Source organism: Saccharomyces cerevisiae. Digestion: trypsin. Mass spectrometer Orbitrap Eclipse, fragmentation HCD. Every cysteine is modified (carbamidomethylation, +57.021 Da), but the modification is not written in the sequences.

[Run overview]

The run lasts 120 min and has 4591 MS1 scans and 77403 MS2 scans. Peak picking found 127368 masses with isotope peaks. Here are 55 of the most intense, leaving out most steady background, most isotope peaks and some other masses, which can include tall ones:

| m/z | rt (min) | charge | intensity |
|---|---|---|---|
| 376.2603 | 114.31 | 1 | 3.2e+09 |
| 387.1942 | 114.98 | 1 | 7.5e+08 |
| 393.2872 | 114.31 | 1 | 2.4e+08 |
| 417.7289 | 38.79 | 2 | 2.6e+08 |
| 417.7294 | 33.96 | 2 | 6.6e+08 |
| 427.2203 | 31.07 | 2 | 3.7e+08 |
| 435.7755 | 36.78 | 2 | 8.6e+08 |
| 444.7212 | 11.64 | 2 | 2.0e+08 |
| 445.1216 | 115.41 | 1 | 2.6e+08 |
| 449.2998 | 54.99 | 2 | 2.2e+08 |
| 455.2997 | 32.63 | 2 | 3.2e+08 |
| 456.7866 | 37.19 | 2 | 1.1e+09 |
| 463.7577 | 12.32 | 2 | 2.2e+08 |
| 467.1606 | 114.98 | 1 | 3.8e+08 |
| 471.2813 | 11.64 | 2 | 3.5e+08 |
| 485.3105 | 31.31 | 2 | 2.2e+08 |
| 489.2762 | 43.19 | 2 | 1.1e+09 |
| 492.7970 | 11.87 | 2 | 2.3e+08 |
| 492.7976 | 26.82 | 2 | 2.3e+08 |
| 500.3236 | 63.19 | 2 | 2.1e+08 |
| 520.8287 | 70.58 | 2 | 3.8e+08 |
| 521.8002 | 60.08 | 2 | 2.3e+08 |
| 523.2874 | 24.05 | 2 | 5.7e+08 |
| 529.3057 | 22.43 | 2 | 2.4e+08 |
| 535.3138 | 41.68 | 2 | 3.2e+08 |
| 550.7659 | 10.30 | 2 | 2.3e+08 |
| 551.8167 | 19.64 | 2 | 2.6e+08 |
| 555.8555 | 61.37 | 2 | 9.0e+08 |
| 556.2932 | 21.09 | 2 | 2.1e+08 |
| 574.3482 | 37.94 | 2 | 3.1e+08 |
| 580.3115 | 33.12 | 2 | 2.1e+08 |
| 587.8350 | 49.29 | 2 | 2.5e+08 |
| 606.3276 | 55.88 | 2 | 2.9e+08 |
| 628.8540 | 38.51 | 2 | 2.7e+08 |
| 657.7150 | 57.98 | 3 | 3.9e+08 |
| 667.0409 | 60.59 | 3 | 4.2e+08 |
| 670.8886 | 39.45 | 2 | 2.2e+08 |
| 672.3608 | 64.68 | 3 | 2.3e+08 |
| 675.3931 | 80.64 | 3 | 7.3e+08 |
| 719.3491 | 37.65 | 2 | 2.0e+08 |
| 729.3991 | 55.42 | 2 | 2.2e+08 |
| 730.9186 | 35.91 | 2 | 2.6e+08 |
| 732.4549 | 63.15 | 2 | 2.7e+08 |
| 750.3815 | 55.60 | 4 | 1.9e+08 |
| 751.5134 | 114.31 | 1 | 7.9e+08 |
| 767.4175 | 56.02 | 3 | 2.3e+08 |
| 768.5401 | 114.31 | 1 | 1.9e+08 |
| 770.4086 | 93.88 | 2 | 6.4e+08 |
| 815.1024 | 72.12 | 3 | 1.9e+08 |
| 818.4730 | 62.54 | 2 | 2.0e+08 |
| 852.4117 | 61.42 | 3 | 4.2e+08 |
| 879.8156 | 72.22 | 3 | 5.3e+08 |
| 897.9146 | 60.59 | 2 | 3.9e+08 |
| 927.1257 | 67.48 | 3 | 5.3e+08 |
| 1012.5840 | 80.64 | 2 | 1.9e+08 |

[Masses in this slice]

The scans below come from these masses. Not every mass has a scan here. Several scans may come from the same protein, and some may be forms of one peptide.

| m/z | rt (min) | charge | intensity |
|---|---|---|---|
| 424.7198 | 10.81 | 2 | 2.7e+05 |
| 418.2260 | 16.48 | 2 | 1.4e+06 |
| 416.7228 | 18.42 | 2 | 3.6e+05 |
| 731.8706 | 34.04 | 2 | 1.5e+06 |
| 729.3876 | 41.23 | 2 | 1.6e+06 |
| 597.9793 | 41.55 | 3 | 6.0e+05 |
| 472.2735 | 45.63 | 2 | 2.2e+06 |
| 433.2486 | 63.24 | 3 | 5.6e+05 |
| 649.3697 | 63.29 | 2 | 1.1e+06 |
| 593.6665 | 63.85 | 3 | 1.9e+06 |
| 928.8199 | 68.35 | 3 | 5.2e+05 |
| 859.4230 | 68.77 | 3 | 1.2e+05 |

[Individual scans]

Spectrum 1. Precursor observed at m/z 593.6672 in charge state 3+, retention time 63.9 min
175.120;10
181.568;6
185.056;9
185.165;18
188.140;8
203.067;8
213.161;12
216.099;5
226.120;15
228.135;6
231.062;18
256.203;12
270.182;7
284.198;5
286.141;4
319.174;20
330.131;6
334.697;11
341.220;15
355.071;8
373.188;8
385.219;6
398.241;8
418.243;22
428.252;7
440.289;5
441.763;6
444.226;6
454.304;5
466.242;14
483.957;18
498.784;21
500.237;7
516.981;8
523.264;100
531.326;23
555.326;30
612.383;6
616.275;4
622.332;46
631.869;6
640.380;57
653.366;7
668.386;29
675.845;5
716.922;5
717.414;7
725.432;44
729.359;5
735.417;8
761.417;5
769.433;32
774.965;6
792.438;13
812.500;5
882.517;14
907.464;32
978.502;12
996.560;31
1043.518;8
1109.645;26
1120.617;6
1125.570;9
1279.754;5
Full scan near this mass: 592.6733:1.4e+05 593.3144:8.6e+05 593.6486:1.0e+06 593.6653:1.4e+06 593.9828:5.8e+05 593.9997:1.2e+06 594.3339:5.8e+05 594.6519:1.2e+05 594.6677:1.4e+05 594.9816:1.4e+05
Proposed peptide: DDVK[Acetyl]K[Acetyl]LNLTHLVGSR
Confidence: 90%
Fragment assignments:
y1	175.120
internal LV-CO	185.165
a2	203.067
internal LV	213.161
internal LN	228.135
b2	231.062
internal K[Acetyl]L-CO	256.203
internal VK[Acetyl]	270.182
internal K[Acetyl]L	284.198
y3	319.174
b3	330.131
y6(2+)	334.697
internal K[Acetyl]K[Acetyl]	341.220
y7(2+)	385.219
internal K[Acetyl]LN	398.241
y4	418.243
internal VK[Acetyl]K[Acetyl]	440.289
y8(2+)	441.763
internal K[Acetyl]K[Acetyl]L	454.304
internal NLTH	466.242
y12(3+)	483.957
y9(2+)	498.784
b4	500.237
y13(3+)	516.981
y5	531.326
y10(2+)	555.326
y11-NH3(2+)	631.869
y11(2+)	640.380
y6	668.386
y12-NH3(2+)	716.922
y12(2+)	725.432
y7	769.433
y13(2+)	774.965
y8	882.517
y9	996.560
y10	1109.645
y11	1279.754

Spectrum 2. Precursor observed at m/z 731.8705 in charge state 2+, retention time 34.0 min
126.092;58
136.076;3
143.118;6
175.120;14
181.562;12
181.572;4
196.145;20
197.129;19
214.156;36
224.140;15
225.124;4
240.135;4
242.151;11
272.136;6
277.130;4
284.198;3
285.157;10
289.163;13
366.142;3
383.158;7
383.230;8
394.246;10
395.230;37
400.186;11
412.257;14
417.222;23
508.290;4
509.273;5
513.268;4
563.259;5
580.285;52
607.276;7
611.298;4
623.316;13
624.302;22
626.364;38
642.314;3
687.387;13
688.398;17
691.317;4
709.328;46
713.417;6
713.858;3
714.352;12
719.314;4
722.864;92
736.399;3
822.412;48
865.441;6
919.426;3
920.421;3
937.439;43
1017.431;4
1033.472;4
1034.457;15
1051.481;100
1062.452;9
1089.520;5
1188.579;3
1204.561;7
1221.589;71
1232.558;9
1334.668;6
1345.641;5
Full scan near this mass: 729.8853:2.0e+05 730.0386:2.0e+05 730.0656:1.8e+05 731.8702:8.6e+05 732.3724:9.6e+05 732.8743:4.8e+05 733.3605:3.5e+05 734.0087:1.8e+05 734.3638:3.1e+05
Proposed peptide: QLK[Acetyl]NDLEYQNR
Confidence: 99%
Fragment assignments:
K(ac)-NH3 immonium	126.092
Y immonium	136.076
K(ac) immonium	143.118
y1	175.120
a2	214.156
b2-H2O	224.140
b2-NH3	225.124
b2	242.151
y2-NH3	272.136
internal LK[Acetyl]	284.198
internal K[Acetyl]N	285.157
y2	289.163
b3-H2O	394.246
b3-NH3	395.230
internal K[Acetyl]ND	400.186
b3	412.257
y3	417.222
b4-H2O	508.290
b4-NH3	509.273
internal LK[Acetyl]ND	513.268
y4-NH3	563.259
y4	580.285
y9(2+)	611.298
b5-H2O	623.316
b5-NH3	624.302
y5-H2O	691.317
y5	709.328
precursor-H2O(2+)	722.864
b6-H2O	736.399
y6	822.412
b7-H2O	865.441
y7-H2O	919.426
y7-NH3	920.421
y7	937.439
y8-H2O	1033.472
y8-NH3	1034.457
y8	1051.481
y9-NH3	1204.561
y9	1221.589
y10	1334.668

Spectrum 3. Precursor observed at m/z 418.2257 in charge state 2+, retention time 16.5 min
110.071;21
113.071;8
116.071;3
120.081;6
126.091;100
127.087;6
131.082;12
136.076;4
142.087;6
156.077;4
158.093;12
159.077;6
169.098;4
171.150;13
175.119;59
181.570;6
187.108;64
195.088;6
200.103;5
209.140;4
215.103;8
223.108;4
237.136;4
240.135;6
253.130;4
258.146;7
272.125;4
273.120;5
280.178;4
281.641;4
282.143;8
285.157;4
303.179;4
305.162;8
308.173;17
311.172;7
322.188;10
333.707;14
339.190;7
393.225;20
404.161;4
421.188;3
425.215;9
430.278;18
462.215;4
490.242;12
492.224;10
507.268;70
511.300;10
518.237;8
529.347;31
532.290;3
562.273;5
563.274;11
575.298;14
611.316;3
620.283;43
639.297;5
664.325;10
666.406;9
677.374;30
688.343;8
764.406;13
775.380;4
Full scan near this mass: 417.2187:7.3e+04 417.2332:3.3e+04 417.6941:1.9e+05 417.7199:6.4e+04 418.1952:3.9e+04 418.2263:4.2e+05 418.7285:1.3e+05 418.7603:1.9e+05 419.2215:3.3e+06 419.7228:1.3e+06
Proposed peptide: ASK[Acetyl]NAFR
Confidence: 99%
Fragment assignments:
F immonium	120.081
K(ac)-NH3 immonium	126.091
a2	131.082
y1-NH3	158.093
b2	159.077
y1	175.119
y2-NH3	305.162
b3-H2O	311.172
y2	322.188
y5(2+)	339.190
y3	393.225
b4-H2O	425.215
y4-NH3	490.242
y4	507.268
y5	677.374
y6	764.406
Likely interfering peptide: DVGAAMDR [z=2] - b2 215.103, b3 272.125, y3 421.188, y4 492.224, y6 620.283

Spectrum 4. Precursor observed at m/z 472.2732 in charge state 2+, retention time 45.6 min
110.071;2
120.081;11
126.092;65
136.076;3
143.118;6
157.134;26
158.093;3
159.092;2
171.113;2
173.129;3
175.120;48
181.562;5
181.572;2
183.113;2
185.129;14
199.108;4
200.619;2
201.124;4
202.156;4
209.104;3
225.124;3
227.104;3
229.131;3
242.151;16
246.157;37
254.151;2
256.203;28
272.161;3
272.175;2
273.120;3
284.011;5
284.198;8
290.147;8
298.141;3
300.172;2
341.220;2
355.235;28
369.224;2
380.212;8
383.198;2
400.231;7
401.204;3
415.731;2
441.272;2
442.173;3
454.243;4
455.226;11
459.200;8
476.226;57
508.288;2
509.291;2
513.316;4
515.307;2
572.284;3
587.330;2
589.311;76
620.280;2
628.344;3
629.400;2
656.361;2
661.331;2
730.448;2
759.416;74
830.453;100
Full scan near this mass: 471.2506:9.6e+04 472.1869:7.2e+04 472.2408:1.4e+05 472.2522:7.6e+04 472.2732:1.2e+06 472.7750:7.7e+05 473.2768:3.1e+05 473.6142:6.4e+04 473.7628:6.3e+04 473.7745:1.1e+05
Proposed peptide: IAK[Acetyl]IWDR
Confidence: 98%
Fragment assignments:
K(ac)-NH3 immonium	126.092
K(ac) immonium	143.118
a2	157.134
y1-NH3	158.093
W immonium	159.092
y1	175.120
b2	185.129
internal AK[Acetyl]	242.151
internal K[Acetyl]I-CO	256.203
internal IW-CO	272.175
y2-NH3	273.120
internal K[Acetyl]I	284.198
y2	290.147
internal IW	300.172
b3	355.235
y5(2+)	380.212
y6(2+)	415.731
y3-NH3	459.200
y3	476.226
y4-NH3	572.284
y4	589.311
y5	759.416
y6	830.453

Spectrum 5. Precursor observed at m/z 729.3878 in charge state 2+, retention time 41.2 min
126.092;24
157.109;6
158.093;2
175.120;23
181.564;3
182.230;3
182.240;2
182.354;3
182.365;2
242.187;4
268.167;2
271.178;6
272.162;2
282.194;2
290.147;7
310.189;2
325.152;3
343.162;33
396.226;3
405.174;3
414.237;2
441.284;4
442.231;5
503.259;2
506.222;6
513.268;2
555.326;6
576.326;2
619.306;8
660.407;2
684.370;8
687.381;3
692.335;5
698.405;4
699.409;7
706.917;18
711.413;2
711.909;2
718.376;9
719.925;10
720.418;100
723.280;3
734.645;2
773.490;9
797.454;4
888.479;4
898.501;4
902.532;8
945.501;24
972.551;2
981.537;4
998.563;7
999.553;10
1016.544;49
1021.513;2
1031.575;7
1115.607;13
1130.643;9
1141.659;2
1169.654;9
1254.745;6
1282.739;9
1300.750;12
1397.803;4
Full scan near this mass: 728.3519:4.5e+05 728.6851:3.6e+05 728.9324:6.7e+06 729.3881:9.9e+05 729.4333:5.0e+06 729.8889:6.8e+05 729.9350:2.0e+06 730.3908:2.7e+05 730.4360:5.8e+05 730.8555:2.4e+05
Proposed peptide: GDK[Acetyl]VAGK[Acetyl]VLTDDR
Confidence: 90%
Fragment assignments:
K(ac)-NH3 immonium	126.092
y1-H2O	157.109
y1-NH3	158.093
y1	175.120
y2	290.147
b3-H2O	325.152
b3	343.162
y3	405.174
a4	414.237
b4	442.231
y4	506.222
b5	513.268
y5	619.306
y6	718.376
y7	888.479
y8	945.501
y9	1016.544
y10	1115.607

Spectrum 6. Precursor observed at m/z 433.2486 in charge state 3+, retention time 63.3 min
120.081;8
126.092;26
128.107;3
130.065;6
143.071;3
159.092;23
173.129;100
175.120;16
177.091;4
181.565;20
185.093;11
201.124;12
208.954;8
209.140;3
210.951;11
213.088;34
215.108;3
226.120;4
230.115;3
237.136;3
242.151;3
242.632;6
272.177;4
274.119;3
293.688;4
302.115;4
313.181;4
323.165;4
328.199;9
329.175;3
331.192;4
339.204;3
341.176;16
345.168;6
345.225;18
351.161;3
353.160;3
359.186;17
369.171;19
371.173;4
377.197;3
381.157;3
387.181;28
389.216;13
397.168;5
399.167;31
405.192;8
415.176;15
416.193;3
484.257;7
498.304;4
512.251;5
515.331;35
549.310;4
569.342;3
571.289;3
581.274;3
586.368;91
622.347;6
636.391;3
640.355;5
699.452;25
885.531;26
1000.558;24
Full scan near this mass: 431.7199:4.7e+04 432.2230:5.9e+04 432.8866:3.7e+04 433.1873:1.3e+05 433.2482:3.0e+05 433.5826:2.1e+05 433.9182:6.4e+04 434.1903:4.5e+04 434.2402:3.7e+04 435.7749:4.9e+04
Proposed peptide: SLPDWIAK[Acetyl]K[Acetyl]R
Confidence: 90%
Fragment assignments:
K(ac)-NH3 immonium	126.092
W immonium	159.092
a2	173.129
y1	175.120
internal PD-CO	185.093
b2	201.124
internal PD	213.088
internal AK[Acetyl]	242.151
internal DW-CO	274.119
y4(2+)	293.688
internal DW	302.115
y2-NH3	328.199
y2	345.225
internal PDW	399.167
y3-NH3	498.304
internal LPDW	512.251
y3	515.331
y8(2+)	549.310
y4-NH3	569.342
b5-H2O	581.274
y4	586.368
y5	699.452
y6	885.531
y7	1000.558

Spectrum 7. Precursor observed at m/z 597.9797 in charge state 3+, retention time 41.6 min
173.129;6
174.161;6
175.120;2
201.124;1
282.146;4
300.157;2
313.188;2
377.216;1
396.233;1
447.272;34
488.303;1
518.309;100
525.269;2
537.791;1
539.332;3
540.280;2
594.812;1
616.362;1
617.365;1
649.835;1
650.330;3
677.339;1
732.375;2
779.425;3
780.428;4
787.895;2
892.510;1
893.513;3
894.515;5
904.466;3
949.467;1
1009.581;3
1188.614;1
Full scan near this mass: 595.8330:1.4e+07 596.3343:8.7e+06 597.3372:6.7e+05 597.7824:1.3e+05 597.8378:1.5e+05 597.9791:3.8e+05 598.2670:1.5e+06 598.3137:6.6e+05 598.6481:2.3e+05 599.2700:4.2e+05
Proposed peptide: SIQFQNK[Acetyl]GGLHYTTR
Confidence: 90%
Fragment assignments:
a2	173.129
y1	175.120
b2	201.124
y3	377.216
y9(2+)	537.791
y4	540.280
y10(2+)	594.812
y11-H2O(2+)	649.835
y11-NH3(2+)	650.330
y5	677.339
y12(2+)	732.375
y13-NH3(2+)	787.895
y8	904.466
y10	1188.614

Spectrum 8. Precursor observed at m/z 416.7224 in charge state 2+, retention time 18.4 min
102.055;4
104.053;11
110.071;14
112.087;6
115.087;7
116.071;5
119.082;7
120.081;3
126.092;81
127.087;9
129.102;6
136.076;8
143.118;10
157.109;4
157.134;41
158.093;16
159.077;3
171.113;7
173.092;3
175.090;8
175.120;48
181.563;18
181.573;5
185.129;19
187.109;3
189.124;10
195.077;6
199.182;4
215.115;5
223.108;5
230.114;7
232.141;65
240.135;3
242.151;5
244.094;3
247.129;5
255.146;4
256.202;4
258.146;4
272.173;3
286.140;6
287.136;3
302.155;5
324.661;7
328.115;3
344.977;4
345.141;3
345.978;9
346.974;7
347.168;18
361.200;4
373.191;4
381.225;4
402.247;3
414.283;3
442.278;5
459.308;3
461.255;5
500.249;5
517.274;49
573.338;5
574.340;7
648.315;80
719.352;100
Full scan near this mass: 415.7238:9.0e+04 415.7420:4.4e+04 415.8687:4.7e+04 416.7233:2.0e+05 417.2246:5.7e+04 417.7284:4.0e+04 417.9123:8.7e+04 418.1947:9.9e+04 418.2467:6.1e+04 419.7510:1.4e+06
Proposed peptide: IAMK[Acetyl]DGR
Confidence: 99%
Fragment assignments:
M immonium	104.053
R-NH3 immonium	112.087
K(ac)-NH3 immonium	126.092
K(ac) immonium	143.118
y1-H2O	157.109
a2	157.134
y1-NH3	158.093
y1	175.120
b2	185.129
y2-NH3	215.115
y2	232.141
internal K[Acetyl]D-CO	258.146
internal K[Acetyl]D	286.140
internal MK[Acetyl]	302.155
y5(2+)	324.661
y3	347.168
internal AMK[Acetyl]	373.191
y4-NH3	500.249
y4	517.274
y5	648.315
y6	719.352

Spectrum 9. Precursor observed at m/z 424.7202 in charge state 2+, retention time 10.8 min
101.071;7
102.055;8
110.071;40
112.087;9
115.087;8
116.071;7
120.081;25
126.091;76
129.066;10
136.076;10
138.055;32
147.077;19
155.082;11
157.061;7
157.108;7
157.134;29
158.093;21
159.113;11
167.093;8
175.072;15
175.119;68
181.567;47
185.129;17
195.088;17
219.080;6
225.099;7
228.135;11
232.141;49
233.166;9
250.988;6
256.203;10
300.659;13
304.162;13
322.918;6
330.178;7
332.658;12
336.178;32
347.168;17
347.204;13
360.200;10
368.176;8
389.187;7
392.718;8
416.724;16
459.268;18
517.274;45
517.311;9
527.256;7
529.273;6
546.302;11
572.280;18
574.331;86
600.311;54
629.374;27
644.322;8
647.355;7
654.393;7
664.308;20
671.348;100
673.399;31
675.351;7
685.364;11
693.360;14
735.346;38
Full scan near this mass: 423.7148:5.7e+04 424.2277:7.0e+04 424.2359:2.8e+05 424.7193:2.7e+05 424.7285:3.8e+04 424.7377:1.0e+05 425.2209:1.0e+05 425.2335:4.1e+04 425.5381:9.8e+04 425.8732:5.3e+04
Against scan 8, this peptide measures about 16.00 Da heavier. The peaks in common include scan 8's b2, y1, y2, y3 and y4. Moved by the same mass, divided by the ion's charge: scan 8's y5 to 664.308, y5(2+) to 332.658, y6 to 735.346.
Proposed peptide: IAM[Oxidation]K[Acetyl]DGR
Confidence: 99%
Fragment assignments:
R-NH3 immonium	112.087
K(ac)-NH3 immonium	126.091
y1-H2O	157.108
a2	157.134
y1-NH3	158.093
y1	175.119
b2	185.129
y2	232.141
y5-CH4SO(2+)	300.659
y5(2+)	332.658
y6-CH4SO(2+)	336.178
y3	347.168
y6(2+)	368.176
internal AM[Oxidation]K[Acetyl]	389.187
precursor-CH4SO(2+)	392.718
y4	517.274
y5-CH4SO	600.311
y5	664.308
y6-CH4SO	671.348
y6	735.346

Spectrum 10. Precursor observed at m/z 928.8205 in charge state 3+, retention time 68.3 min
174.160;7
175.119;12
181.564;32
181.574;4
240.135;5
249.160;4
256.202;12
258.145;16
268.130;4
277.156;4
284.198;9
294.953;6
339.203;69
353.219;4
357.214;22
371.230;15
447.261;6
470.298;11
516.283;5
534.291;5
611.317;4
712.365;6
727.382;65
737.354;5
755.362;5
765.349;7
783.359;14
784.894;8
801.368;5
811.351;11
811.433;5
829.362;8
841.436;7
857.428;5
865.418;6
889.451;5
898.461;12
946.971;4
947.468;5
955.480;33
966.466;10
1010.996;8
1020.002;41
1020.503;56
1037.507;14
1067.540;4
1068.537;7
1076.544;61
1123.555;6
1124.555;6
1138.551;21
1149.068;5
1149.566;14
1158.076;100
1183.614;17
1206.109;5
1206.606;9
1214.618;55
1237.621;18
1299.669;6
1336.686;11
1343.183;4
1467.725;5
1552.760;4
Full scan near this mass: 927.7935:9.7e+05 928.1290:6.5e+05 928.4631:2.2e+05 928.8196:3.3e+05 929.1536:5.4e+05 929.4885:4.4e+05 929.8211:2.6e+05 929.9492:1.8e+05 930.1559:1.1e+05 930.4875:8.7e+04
Proposed peptide: VSK[Acetyl]LYLENNIDNRPFQVTTTSFR
Confidence: 99%
Fragment assignments:
y1	175.119
internal SK[Acetyl]-H2O	240.135
internal LY-CO	249.160
internal K[Acetyl]L-CO	256.202
internal SK[Acetyl]	258.145
internal LY	277.156
internal K[Acetyl]L	284.198
b3-H2O	339.203
internal SK[Acetyl]L-H2O	353.219
b3	357.214
internal SK[Acetyl]L	371.230
internal K[Acetyl]LY	447.261
b4	470.298
internal SK[Acetyl]LY	534.291
y5	611.317
y6	712.365
y12(2+)	727.382
y13(2+)	784.894
y7	811.433
y14(2+)	841.436
y15-H2O(2+)	889.451
y15(2+)	898.461
y16-NH3(2+)	946.971
y16-NH3(2+)+i	947.468
y16(2+)	955.480
y17-H2O(2+)	1010.996
y17(2+)	1020.002
y17(2+)+i	1020.503
y18-H2O(2+)	1067.540
y18(2+)	1076.544
y19-H2O(2+)	1149.068
y19-NH3(2+)	1149.566
y19(2+)	1158.076
y10	1183.614
y20-NH3(2+)	1206.109
y20-NH3(2+)+i	1206.606
y20(2+)	1214.618
y21(2+)	1299.669
y22(2+)	1343.183

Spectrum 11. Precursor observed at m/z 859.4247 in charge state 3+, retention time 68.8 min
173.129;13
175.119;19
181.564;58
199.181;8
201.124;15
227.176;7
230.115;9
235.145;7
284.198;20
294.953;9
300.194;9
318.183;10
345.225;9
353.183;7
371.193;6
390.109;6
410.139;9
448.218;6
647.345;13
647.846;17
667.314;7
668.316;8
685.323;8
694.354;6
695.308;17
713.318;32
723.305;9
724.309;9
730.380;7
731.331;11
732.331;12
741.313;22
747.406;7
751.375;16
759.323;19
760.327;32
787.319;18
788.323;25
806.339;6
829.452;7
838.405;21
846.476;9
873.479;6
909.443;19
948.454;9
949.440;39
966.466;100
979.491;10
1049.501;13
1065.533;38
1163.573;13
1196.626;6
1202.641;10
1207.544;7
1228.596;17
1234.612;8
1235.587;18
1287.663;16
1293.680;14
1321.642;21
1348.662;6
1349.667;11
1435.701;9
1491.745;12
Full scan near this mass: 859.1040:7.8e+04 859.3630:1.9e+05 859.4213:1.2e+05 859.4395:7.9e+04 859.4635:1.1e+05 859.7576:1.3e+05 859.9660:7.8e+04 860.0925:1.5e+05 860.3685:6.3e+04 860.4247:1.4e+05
Proposed peptide: SLVYNK[Acetyl]VNCDLYVGASGNELYR
Confidence: 99%
Fragment assignments:
a2	173.129
y1	175.119
b2	201.124
b3	300.194
internal NCD	390.109
internal YNK[Acetyl]	448.218
y5	694.354
b6-NH3	730.380
b6	747.406
y6	751.375
b7-NH3	829.452
y7	838.405
b7	846.476
y8	909.443
y9-H2O	948.454
y9-NH3	949.440
y9	966.466
y10	1065.533
y11	1228.596
b10	1235.587
b11	1348.662

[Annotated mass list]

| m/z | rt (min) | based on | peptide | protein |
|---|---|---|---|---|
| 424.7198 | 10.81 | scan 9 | IAM[Oxidation]K[Acetyl]DGR | ENP2 |
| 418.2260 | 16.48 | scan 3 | ASK[Acetyl]NAFR | ENP2 |
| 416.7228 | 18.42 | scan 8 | IAMK[Acetyl]DGR | ENP2 |
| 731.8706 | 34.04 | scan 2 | QLK[Acetyl]NDLEYQNR | ENP2 |
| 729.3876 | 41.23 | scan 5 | GDK[Acetyl]VAGK[Acetyl]VLTDDR | ENP2 |
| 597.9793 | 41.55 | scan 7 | SIQFQNK[Acetyl]GGLHYTTR | ENP2 |
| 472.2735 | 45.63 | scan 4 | IAK[Acetyl]IWDR | ENP2 |
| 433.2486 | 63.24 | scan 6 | SLPDWIAK[Acetyl]K[Acetyl]R | ENP2 |
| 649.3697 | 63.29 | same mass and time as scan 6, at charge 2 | SLPDWIAK[Acetyl]K[Acetyl]R | ENP2 |
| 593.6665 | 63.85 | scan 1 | DDVK[Acetyl]K[Acetyl]LNLTHLVGSR | ENP2 |
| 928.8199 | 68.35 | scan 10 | VSK[Acetyl]LYLENNIDNRPFQVTTTSFR | ENP2 |
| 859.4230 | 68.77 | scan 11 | SLVYNK[Acetyl]VNCDLYVGASGNELYR | ENP2 |

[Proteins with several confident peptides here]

- Scans 1, 2, 3, 4, 5, 6, 7, 8, 9, 10 and 11: 10 peptides of Ribosome biogenesis protein ENP2 (ENP2, P48234). These scans cover residues 24-33, 36-46, 122-136, 143-164, 215-237, 296-302, 381-395, 469-481, 534-540 and 699-705 of its 707 residues.